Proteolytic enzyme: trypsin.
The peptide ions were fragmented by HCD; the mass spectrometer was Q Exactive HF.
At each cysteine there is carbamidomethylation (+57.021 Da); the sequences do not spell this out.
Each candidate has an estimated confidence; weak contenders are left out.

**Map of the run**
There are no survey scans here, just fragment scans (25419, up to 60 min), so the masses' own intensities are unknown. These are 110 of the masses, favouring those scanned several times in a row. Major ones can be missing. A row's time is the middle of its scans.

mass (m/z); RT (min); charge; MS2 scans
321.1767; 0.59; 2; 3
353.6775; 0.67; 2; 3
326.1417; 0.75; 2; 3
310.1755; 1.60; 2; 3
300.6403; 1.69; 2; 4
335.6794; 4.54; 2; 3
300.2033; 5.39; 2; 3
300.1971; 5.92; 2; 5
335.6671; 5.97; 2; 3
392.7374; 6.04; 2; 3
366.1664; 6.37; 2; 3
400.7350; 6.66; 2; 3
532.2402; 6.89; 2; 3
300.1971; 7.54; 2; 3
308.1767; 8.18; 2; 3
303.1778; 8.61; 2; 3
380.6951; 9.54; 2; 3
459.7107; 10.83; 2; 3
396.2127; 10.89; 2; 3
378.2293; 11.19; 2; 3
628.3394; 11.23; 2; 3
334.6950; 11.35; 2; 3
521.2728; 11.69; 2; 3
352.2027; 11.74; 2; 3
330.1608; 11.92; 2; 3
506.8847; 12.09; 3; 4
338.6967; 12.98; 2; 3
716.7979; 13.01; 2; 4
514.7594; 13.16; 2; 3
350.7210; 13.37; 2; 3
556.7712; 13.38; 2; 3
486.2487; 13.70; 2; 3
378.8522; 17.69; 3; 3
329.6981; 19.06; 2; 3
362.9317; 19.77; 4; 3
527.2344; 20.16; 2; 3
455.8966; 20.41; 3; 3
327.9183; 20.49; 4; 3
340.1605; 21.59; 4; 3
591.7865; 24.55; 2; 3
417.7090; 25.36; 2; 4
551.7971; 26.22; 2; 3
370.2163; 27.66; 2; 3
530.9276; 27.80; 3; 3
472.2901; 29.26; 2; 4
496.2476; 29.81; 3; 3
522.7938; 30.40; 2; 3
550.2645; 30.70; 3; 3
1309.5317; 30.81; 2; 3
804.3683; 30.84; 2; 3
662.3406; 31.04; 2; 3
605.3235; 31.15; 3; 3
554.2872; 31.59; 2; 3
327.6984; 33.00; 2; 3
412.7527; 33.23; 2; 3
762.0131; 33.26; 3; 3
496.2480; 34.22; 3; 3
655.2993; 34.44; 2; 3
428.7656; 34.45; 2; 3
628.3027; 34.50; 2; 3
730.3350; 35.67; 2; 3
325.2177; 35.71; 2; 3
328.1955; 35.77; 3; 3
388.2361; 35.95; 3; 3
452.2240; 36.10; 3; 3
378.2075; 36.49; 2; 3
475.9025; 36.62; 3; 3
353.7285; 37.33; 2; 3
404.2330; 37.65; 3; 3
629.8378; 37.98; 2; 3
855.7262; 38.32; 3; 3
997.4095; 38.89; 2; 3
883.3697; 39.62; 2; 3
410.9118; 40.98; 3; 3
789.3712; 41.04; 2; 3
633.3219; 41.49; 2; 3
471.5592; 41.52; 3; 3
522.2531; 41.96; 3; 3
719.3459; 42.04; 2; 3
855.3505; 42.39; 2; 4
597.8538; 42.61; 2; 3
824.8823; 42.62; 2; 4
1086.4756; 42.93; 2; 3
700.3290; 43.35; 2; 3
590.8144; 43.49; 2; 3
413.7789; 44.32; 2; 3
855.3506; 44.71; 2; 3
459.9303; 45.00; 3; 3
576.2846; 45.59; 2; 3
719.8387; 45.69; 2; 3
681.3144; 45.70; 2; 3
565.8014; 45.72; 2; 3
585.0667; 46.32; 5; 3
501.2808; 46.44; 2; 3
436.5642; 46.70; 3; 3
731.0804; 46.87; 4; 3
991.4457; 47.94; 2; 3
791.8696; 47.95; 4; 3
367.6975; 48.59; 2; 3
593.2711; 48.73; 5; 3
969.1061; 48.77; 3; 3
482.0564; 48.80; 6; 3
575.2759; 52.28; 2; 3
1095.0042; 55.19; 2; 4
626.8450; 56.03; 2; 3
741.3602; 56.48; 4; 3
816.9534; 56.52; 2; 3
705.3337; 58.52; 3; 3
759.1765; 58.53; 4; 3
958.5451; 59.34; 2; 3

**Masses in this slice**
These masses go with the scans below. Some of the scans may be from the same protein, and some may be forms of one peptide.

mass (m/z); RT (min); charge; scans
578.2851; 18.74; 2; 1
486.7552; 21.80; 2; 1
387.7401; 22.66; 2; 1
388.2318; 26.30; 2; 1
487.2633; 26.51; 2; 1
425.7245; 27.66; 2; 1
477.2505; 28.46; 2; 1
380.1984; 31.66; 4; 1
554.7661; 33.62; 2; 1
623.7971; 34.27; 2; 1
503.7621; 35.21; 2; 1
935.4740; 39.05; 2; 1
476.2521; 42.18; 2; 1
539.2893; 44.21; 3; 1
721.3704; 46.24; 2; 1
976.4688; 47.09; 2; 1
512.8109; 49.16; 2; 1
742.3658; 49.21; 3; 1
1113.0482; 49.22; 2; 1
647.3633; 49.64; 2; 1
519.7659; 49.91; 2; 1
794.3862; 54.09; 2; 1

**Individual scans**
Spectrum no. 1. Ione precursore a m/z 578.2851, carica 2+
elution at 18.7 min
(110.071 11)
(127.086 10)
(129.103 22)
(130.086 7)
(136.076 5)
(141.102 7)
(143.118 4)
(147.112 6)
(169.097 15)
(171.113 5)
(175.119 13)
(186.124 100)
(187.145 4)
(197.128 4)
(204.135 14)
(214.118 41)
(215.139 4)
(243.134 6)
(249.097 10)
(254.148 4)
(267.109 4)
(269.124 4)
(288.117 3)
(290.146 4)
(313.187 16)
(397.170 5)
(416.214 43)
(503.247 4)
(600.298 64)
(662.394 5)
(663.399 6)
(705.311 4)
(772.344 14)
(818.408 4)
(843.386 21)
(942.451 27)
Assigned peaks:
147.112,y1
204.135,y2
416.214,y4
503.247,y5
600.298,y6
772.344,y8
843.386,y9
942.451,y10
214.118,b2
313.187,b3
129.103,y1-H2O
130.086,y1-NH3
186.124,a2
143.118,internal VA-CO
171.113,internal VA
397.170,internal DPSP
Sequence: NVVAGDPSPDGK
Probability: 99%

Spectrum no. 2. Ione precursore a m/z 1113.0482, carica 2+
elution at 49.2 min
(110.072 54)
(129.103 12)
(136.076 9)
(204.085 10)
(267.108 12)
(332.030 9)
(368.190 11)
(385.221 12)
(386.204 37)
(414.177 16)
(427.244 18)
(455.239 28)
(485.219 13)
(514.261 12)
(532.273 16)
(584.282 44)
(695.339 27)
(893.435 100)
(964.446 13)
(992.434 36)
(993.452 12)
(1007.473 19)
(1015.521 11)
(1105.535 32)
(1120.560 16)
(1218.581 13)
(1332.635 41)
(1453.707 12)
Assigned peaks:
532.273,y4
695.339,y5
893.435,y7
1007.473,y8
1120.560,y9
1453.707,y12
455.239,b4
584.282,b5
992.434,b9
1105.535,b10
1332.635,b12
129.103,y1-H2O
385.221,y3-H2O
386.204,y3-NH3
514.261,y4-H2O
427.244,a4
964.446,a9
267.108,internal HE
414.177,internal FHE
110.072,imm H
136.076,imm Y
Sequence: VAFHESTGYLLNPTYEQQK
Probability: 99%

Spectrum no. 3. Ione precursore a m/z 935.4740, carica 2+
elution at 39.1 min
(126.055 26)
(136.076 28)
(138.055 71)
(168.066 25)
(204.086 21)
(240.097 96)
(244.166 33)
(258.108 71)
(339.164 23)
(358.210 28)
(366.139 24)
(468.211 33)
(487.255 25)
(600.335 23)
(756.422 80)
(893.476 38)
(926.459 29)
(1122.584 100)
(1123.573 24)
Assigned peaks:
244.166,y2
358.210,y4
487.255,y5
600.335,y6
756.422,y8
893.476,y9
1122.584,y11
258.108,b2
240.097,b2-H2O
468.211,b4-H2O
926.459,precursor-H2O++
136.076,imm Y
Sequence: EQIDYVTQHGVIEGGPK
Probability: 99%

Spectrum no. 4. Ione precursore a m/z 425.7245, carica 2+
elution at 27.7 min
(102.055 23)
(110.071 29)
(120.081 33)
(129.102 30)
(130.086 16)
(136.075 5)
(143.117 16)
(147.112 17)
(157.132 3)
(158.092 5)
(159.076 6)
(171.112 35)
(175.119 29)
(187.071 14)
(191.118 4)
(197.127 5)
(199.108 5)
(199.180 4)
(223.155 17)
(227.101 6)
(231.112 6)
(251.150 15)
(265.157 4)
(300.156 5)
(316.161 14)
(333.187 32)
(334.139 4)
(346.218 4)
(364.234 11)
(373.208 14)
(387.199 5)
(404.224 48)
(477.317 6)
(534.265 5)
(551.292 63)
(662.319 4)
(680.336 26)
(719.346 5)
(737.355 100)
Assigned peaks:
175.119,y1
333.187,y3
404.224,y4
551.292,y5
680.336,y6
737.355,y7
171.112,b2
300.156,b3
158.092,y1-NH3
316.161,y3-NH3
387.199,y4-NH3
534.265,y5-NH3
662.319,y6-H2O
719.346,y7-H2O
143.117,a2
159.076,internal GT
187.071,internal GE
334.139,internal GEF
102.055,imm E
120.081,imm F
Sequence: LGEFAGTR
Probability: 99%

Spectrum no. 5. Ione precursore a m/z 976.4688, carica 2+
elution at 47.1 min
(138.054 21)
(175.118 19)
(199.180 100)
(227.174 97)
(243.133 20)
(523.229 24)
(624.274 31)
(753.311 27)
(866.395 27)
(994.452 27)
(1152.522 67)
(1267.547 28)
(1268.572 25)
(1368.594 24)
Assigned peaks:
175.118,y1
523.229,y4
624.274,y5
753.311,y6
866.395,y7
994.452,y8
1152.522,y10
1267.547,y11
1368.594,y12
227.174,b2
199.180,a2
243.133,internal LE
Sequence: LILEDTDGTQLETSCTR
Probability: 99%

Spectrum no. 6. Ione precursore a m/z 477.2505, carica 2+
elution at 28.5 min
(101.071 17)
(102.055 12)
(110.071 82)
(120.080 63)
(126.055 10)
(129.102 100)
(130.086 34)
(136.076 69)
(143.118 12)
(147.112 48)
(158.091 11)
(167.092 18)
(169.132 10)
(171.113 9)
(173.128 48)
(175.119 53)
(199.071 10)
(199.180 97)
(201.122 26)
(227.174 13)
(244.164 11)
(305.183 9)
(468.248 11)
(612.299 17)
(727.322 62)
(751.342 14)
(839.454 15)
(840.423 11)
Assigned peaks:
147.112,y1
305.183,y3
468.248,y4
612.299,y6
727.322,y7
840.423,y8
227.174,b2
129.102,y1-H2O
130.086,y1-NH3
199.180,a2
136.076,imm Y
Sequence: LLDGSYGTK
Probability: 99%

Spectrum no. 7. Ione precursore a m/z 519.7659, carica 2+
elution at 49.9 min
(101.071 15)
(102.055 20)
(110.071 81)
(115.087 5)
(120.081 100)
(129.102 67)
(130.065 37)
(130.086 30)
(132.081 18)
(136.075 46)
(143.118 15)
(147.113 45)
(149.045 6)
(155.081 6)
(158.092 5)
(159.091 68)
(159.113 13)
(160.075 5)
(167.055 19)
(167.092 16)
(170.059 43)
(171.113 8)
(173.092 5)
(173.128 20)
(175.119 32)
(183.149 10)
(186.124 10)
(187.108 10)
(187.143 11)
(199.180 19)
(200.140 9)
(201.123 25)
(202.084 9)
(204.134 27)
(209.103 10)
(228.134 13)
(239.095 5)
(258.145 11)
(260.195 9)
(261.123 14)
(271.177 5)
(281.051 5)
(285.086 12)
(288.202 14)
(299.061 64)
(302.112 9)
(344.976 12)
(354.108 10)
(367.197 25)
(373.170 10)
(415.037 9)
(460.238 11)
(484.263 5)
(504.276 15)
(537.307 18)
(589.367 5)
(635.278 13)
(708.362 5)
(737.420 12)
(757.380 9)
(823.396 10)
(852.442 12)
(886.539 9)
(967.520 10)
Assigned peaks:
147.113,y1
204.134,y2
367.197,y3
537.307,y5
737.420,y7
852.442,y8
302.112,b2
129.102,y1-H2O
130.086,y1-NH3
186.124,y2-H2O
187.108,y2-NH3
258.145,internal SIG
373.170,internal DSIG
136.075,imm Y
159.091,imm W
Sequence: WDSIGLYGK
Probability: 99%

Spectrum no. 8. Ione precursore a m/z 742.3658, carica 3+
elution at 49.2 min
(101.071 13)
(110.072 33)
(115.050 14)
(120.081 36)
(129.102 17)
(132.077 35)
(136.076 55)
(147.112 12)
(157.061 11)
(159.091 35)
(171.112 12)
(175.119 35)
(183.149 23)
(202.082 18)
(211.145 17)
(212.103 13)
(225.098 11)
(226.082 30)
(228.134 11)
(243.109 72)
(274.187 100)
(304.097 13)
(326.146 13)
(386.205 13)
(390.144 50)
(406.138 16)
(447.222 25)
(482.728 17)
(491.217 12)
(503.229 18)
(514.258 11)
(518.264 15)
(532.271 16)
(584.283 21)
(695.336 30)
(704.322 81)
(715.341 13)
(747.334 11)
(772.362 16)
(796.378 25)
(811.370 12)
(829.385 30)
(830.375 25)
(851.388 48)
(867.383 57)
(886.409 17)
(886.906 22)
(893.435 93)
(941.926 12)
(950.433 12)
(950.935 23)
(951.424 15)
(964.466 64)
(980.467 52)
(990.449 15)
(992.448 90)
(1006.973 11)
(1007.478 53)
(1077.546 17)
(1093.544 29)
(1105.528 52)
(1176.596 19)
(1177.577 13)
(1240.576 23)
The same neutral mass as scan 2, in a different charge state and at about the same time. Recurring here: that scan's b5, b9, b10, y4, y5, y7 and y8.
Assigned peaks:
147.112,y1
532.271,y4
695.336,y5
796.378,y6
893.435,y7
447.222,y7++
1007.478,y8
171.112,b2
584.283,b5
772.362,b7
829.385,b8
992.448,b9
1105.528,b10
129.102,y1-H2O
386.205,y3-NH3
514.258,y4-H2O
990.449,y8-NH3
811.370,b8-H2O
491.217,internal PTYE
747.334,internal PTYEQQ
101.071,imm Q
110.072,imm H
120.081,imm F
136.076,imm Y
Sequence: VAFHESTGYLLNPTYEQQK
Probability: 99%

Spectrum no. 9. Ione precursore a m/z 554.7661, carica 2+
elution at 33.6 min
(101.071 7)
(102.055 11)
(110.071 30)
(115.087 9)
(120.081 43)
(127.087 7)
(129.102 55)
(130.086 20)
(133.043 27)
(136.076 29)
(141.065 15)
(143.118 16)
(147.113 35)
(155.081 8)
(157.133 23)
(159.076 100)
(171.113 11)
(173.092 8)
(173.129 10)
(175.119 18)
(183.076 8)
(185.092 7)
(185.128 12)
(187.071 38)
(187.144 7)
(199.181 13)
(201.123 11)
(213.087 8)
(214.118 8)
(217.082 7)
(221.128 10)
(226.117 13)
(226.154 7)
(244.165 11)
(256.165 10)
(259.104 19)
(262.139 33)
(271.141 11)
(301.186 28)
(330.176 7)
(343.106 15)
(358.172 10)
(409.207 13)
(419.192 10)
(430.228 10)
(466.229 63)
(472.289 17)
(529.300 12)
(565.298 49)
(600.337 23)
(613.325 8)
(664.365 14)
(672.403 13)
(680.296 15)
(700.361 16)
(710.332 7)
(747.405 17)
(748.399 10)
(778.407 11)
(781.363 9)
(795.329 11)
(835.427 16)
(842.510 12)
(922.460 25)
Assigned peaks:
147.113,y1
262.139,y2
409.207,y3
466.229,y4
565.298,y5
664.365,y6
778.407,y7
835.427,y8
922.460,y9
187.071,b2
129.102,y1-H2O
130.086,y1-NH3
159.076,a2
256.165,internal VVG
259.104,internal SGN
271.141,internal GNV
358.172,internal SGNV
419.192,internal VGFD
120.081,imm F
Sequence: DASGNVVGFDK
Probability: 99%

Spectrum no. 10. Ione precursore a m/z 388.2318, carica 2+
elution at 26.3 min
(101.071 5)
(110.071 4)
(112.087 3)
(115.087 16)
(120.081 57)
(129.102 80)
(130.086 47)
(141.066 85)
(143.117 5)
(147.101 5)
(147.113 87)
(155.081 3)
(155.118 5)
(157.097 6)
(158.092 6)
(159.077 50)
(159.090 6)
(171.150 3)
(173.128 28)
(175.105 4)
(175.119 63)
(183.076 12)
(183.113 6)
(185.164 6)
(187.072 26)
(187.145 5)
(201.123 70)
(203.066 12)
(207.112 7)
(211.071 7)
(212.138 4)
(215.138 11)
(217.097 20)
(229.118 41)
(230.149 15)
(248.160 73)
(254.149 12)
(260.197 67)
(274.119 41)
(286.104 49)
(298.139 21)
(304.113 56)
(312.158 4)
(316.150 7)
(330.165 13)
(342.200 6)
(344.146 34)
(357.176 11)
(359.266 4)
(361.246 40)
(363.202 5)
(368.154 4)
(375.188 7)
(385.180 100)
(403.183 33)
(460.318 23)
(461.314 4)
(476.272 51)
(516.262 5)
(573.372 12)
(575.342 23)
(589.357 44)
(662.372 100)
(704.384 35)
Assigned peaks:
147.113,y1
260.197,y2
359.266,y3
460.318,y4
575.342,y5
662.372,y6
201.123,b2
316.150,b3
516.262,b5
129.102,y1-H2O
130.086,y1-NH3
183.113,b2-H2O
298.139,b3-H2O
173.128,a2
286.104,internal SN[Deamidated]T-H2O
304.113,internal SN[Deamidated]T
403.183,internal SN[Deamidated]TV
Sequence: ISN[Deamidated]TVLK
Probability: 95%

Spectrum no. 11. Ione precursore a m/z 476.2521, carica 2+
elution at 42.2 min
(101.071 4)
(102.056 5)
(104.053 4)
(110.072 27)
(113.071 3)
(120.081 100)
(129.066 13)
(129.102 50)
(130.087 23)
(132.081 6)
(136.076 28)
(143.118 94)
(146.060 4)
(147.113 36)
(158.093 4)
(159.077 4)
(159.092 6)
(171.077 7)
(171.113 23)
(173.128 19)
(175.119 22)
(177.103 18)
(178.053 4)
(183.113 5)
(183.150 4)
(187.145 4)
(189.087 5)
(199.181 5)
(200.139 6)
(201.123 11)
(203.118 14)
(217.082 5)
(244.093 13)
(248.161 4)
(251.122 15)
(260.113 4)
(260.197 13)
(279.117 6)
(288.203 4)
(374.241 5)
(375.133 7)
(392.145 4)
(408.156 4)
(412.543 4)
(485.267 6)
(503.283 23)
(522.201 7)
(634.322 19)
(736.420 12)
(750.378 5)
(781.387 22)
Assigned peaks:
147.113,y1
260.197,y2
374.241,y3
503.283,y4
634.322,y5
781.387,y6
171.113,b2
129.102,y1-H2O
130.087,y1-NH3
143.118,a2
244.093,internal EN
251.122,internal FM-CO
279.117,internal FM
375.133,internal MEN
408.156,internal FME
522.201,internal FMEN
102.056,imm E
104.053,imm M
120.081,imm F
Sequence: AVFMENIK
Probability: 99%

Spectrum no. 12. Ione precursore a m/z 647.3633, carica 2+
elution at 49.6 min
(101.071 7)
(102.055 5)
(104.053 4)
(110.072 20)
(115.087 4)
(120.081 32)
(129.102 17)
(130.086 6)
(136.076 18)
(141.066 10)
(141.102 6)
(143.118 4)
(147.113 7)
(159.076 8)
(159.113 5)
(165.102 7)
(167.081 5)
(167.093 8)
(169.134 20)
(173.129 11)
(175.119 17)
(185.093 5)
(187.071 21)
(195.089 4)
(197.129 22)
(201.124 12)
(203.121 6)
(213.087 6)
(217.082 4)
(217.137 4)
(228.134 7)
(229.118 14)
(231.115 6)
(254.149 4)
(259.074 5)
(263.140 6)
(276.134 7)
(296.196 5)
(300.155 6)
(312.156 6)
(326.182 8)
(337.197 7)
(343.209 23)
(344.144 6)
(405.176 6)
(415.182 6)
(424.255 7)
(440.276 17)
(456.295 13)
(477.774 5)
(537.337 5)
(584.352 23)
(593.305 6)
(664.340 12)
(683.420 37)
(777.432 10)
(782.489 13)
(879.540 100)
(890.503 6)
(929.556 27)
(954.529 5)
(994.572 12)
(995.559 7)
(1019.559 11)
Assigned peaks:
175.119,y1
343.209,y3
456.295,y4
584.352,y5
683.420,y6
782.489,y7
879.540,y8
440.276,y8++
994.572,y9
187.071,b2
300.155,b3
415.182,b4
326.182,y3-NH3
159.076,a2
169.134,internal PV-CO
185.093,internal DP-CO
197.129,internal PV
201.124,internal DL-CO
213.087,internal DP
228.134,internal VQ
229.118,internal DL
296.196,internal PVV
312.156,internal DPV
344.144,internal DLD
424.255,internal PVVQ
537.337,internal PVVQI
101.071,imm Q
Sequence: ADLDPVVQIPAR
Probability: 99%

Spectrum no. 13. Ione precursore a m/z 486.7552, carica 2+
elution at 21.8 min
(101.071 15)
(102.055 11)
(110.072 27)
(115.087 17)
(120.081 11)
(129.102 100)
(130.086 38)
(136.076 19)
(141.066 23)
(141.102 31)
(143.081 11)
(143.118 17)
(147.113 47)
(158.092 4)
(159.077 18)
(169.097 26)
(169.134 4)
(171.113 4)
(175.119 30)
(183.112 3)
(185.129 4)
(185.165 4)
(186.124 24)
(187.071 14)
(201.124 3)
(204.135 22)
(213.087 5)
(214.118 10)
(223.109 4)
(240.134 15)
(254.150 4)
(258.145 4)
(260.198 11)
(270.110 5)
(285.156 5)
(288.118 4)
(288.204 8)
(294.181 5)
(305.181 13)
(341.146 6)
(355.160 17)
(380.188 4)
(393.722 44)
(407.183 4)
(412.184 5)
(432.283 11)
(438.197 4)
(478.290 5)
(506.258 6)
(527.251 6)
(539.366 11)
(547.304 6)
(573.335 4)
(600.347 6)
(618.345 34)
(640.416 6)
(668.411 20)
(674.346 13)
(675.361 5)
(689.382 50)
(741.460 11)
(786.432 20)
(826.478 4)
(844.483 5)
Assigned peaks:
147.113,y1
260.198,y2
432.283,y4
547.304,y5
618.345,y6
689.382,y7
786.432,y8
393.722,y8++
187.071,b2
355.160,b4
129.102,y1-H2O
130.086,y1-NH3
159.077,a2
240.134,internal PAA
270.110,internal ADT-H2O
288.118,internal ADT
Sequence: ADPAADTALK
Probability: 99%

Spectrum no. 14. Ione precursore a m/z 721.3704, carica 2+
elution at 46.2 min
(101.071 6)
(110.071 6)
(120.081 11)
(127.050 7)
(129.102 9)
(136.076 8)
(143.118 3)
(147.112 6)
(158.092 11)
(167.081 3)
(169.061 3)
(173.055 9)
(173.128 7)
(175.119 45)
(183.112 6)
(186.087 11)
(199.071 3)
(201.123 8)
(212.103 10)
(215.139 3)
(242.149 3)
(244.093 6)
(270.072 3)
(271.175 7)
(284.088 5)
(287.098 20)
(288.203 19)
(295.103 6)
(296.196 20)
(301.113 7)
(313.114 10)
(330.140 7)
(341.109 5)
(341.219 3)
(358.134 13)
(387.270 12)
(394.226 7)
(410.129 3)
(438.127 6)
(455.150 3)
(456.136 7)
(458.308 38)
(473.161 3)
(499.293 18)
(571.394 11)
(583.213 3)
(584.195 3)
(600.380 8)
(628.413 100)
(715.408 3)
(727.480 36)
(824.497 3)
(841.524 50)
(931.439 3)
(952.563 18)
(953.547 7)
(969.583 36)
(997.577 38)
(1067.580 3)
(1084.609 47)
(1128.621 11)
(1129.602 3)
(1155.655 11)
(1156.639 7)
Assigned peaks:
175.119,y1
288.203,y2
387.270,y3
458.308,y4
571.394,y5
628.413,y6
727.480,y7
841.524,y8
969.583,y9
1084.609,y10
1155.655,y11
173.055,b2
287.098,b3
358.134,b4
473.161,b5
158.092,y1-NH3
271.175,y2-NH3
824.497,y8-NH3
952.563,y9-NH3
1067.580,y10-NH3
270.072,b3-NH3
341.109,b4-NH3
455.150,b5-H2O
456.136,b5-NH3
583.213,b6-H2O
584.195,b6-NH3
330.140,a4
186.087,internal NA
242.149,internal GIA
244.093,internal DQ
301.113,internal DNA
341.219,internal VGIA
101.071,imm Q
Sequence: GDNADQNVGIAVLR
Probability: 99%

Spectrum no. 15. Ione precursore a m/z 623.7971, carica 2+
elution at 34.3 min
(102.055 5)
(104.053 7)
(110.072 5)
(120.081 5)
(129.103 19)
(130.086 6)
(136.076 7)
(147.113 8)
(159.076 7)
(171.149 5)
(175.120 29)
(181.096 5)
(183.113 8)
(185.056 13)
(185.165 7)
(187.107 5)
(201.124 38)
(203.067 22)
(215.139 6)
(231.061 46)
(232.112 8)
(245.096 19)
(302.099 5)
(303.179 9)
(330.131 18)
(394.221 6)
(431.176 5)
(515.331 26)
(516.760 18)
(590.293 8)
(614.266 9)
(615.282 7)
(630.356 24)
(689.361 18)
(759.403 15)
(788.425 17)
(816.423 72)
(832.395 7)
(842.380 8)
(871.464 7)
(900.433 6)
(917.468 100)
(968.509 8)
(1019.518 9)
Assigned peaks: none made
Sequence: no confident match

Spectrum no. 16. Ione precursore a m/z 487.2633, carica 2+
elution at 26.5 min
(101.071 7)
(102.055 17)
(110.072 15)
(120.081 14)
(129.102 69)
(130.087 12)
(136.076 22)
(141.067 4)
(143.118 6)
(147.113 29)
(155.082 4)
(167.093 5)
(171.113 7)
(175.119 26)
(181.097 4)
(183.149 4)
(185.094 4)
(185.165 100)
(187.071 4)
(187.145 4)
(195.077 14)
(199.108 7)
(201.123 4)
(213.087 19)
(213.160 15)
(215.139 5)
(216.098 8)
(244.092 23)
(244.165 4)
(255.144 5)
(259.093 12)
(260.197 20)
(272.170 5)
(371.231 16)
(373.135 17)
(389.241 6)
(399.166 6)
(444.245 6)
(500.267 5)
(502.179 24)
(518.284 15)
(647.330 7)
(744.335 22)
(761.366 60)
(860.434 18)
Assigned peaks:
147.113,y1
260.197,y2
389.241,y3
518.284,y4
647.330,y5
761.366,y6
860.434,y7
213.160,b2
129.102,y1-H2O
130.087,y1-NH3
371.231,y3-H2O
500.267,y4-H2O
744.335,y6-NH3
185.165,a2
216.098,internal NE-CO
244.092,internal NE
259.093,internal EE
373.135,internal NEE
502.179,internal NEEE
102.055,imm E
Sequence: LVNEEELK
Probability: 99%

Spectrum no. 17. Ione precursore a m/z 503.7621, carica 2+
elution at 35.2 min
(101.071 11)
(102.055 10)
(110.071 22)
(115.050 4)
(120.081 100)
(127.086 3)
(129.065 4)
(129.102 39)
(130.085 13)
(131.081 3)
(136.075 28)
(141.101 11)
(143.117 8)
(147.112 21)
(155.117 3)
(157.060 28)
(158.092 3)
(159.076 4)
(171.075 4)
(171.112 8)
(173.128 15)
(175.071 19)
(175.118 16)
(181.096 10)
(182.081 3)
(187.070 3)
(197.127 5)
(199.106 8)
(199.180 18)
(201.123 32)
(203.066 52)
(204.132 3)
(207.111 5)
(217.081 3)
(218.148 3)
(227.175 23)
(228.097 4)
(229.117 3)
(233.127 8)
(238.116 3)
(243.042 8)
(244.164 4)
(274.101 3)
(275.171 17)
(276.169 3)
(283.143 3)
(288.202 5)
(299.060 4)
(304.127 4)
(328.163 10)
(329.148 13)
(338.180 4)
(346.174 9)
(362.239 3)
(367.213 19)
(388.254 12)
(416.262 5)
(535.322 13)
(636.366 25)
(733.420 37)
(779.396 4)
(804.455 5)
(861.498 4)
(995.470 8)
Assigned peaks:
147.112,y1
218.148,y2
275.171,y3
388.254,y4
535.322,y5
636.366,y6
733.420,y7
367.213,y7++
804.455,y8
203.066,b2
274.101,b3
129.102,y1-H2O
130.085,y1-NH3
201.123,y2-NH3
175.071,a2
101.071,internal GA-CO
129.065,internal GA
143.117,internal IG-CO
159.076,internal DA-CO
171.112,internal IG
181.096,internal PT-H2O
187.070,internal DA
199.106,internal PT
328.163,internal PTF-H2O
346.174,internal PTF
120.081,imm F
Sequence: SDAPTFIGAK
Probability: 99%

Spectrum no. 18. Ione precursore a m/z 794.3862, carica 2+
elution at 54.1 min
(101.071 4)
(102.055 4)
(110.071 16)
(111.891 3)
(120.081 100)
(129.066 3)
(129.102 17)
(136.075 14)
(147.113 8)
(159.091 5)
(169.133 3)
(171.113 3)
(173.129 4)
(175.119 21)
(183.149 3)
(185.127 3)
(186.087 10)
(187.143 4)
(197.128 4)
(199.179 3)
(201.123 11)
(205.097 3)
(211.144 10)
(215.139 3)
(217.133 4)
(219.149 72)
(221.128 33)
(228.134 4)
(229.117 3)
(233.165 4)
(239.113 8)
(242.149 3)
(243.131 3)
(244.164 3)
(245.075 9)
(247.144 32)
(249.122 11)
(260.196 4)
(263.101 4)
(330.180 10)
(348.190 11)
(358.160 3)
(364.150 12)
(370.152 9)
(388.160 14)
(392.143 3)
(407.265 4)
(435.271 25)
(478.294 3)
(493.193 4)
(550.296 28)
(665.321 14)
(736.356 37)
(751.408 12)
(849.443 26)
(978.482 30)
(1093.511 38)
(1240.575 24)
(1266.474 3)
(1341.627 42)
Assigned peaks:
175.119,y1
435.271,y3
550.296,y4
665.321,y5
736.356,y6
849.443,y7
978.482,y8
1093.511,y9
1240.575,y10
1341.627,y11
247.144,b2
348.190,b3
330.180,b3-H2O
219.149,a2
173.129,internal VT-CO
185.127,internal IA
201.123,internal VT
215.139,internal EI-CO
221.128,internal TF-CO
243.131,internal EI
245.075,internal DE
249.122,internal TF
263.101,internal FD
358.160,internal DEI
364.150,internal TFD
392.143,internal FDE
493.193,internal TFDE
102.055,imm E
120.081,imm F
Sequence: FVTFDEIADDFIR
Probability: 99%

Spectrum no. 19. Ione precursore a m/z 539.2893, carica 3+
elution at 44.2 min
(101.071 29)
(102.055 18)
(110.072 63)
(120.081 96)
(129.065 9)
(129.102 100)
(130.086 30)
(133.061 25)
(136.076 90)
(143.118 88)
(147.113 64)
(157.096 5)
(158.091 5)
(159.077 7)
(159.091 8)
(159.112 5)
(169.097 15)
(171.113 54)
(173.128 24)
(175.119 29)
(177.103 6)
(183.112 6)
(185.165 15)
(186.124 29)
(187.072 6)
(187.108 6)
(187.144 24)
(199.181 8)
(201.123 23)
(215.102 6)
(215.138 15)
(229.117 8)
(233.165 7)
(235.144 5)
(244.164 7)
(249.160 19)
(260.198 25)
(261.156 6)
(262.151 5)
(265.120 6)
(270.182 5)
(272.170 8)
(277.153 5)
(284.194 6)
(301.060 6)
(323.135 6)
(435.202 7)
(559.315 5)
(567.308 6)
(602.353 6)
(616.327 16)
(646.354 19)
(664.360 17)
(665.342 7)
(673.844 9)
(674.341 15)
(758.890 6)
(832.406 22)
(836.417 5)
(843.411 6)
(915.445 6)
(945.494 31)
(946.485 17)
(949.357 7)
Assigned peaks:
147.113,y1
260.198,y2
602.353,y6
832.406,y8
945.494,y9
616.327,y12++
673.844,y13++
758.890,y15++
171.113,b2
270.182,b3
129.102,y1-H2O
130.086,y1-NH3
143.118,a2
102.055,imm E
674.341,y13++ 13C
Sequence: VAVDTGKLDDAAAELK
Probability: 99%

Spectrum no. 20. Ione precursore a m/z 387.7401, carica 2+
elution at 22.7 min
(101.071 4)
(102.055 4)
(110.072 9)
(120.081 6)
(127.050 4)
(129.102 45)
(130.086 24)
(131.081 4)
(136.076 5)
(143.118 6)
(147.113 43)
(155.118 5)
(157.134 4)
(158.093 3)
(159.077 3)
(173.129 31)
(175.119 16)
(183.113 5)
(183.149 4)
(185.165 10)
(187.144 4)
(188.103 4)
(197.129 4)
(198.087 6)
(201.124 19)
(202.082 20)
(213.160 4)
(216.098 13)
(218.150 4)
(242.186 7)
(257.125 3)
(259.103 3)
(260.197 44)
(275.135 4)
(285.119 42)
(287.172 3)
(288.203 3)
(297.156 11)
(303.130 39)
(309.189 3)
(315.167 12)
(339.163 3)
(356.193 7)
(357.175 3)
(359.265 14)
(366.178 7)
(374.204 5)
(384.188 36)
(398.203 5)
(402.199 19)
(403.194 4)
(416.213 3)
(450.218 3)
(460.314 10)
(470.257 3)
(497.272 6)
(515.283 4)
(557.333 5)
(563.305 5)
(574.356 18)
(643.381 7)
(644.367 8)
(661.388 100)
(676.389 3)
Relative to scan 10, this peptide measures about 0.98 Da lighter. Shared peaks include that scan's b2, y1, y2, y3 and y4. Moved by the same mass: scan 10's b3 to 315.167, b5 to 515.283, y5 to 574.356, y6 to 661.388.
Assigned peaks:
147.113,y1
260.197,y2
359.265,y3
460.314,y4
574.356,y5
661.388,y6
201.124,b2
315.167,b3
416.213,b4
515.283,b5
129.102,y1-H2O
130.086,y1-NH3
242.186,y2-H2O
557.333,y5-NH3
643.381,y6-H2O
644.367,y6-NH3
183.113,b2-H2O
297.156,b3-H2O
398.203,b4-H2O
497.272,b5-H2O
173.129,a2
287.172,a3
185.165,internal VL-CO
188.103,internal NT-CO
198.087,internal NT-H2O
202.082,internal SN
213.160,internal VL
216.098,internal NT
285.119,internal SNT-H2O
303.130,internal SNT
402.199,internal SNTV
Sequence: ISNTVLK
Probability: 98%

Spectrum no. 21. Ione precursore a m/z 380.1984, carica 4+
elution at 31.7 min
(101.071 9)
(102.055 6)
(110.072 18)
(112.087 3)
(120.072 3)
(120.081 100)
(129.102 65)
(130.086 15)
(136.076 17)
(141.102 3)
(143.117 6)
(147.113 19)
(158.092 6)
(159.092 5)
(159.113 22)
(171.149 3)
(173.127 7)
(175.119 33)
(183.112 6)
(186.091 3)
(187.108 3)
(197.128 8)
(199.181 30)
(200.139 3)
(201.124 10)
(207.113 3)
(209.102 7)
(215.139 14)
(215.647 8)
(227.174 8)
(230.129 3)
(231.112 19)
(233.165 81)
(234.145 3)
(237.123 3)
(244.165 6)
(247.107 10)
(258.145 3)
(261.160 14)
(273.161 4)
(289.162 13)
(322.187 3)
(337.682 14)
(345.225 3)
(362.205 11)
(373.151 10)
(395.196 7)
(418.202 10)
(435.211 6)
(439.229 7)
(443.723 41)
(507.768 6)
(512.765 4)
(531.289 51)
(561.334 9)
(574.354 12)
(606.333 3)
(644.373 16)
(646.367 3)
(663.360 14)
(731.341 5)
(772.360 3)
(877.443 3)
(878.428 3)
Assigned peaks:
175.119,y1
215.647,y3++
273.161,y4++
337.682,y5++
395.196,y6++
443.723,y7++
507.768,y8++
158.092,y1-NH3
772.360,y6-NH3
435.211,y7-NH3++
373.151,b3-H2O
101.071,a1
102.055,imm E
112.087,imm R-NH3
120.081,imm F
Sequence: QFDLKPDEDRVR
Probability: 99%

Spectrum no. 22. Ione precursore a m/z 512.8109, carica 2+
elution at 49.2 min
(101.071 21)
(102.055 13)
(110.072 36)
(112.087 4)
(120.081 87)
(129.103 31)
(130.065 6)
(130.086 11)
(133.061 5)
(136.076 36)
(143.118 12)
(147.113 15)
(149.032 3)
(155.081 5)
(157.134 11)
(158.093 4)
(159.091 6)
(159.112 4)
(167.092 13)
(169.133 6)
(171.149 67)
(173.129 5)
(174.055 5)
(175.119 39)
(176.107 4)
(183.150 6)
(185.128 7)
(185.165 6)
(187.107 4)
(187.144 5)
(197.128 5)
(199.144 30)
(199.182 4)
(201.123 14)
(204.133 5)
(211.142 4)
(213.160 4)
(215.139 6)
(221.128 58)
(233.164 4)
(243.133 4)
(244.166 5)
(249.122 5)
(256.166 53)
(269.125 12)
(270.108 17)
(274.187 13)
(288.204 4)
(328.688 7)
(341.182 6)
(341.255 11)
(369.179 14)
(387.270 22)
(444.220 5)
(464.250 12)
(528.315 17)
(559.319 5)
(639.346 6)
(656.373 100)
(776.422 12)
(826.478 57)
Assigned peaks:
175.119,y1
288.204,y2
387.270,y3
559.319,y5
656.373,y6
328.688,y6++
826.478,y8
199.144,b2
256.166,b3
158.093,y1-NH3
639.346,y6-NH3
171.149,a2
270.108,internal PGD
369.179,internal PGDV
112.087,imm R-NH3
Sequence: VVGLPGDVIR
Probability: 99%

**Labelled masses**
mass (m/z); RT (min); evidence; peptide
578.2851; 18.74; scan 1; NVVAGDPSPDGK
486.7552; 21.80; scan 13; ADPAADTALK
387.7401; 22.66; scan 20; ISNTVLK
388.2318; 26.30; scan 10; ISN[Deamidated]TVLK
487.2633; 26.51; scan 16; LVNEEELK
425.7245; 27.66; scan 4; LGEFAGTR
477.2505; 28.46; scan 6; LLDGSYGTK
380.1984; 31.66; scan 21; QFDLKPDEDRVR
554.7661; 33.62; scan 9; DASGNVVGFDK
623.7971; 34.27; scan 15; not assigned
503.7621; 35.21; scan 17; SDAPTFIGAK
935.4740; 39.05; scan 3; EQIDYVTQHGVIEGGPK
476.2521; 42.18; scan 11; AVFMENIK
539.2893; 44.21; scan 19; VAVDTGKLDDAAAELK
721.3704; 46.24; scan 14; GDNADQNVGIAVLR
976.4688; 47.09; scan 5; LILEDTDGTQLETSCTR
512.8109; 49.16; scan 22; VVGLPGDVIR
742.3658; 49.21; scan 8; VAFHESTGYLLNPTYEQQK
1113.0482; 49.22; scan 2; VAFHESTGYLLNPTYEQQK
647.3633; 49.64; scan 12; ADLDPVVQIPAR
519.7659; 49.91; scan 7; WDSIGLYGK
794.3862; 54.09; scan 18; FVTFDEIADDFIR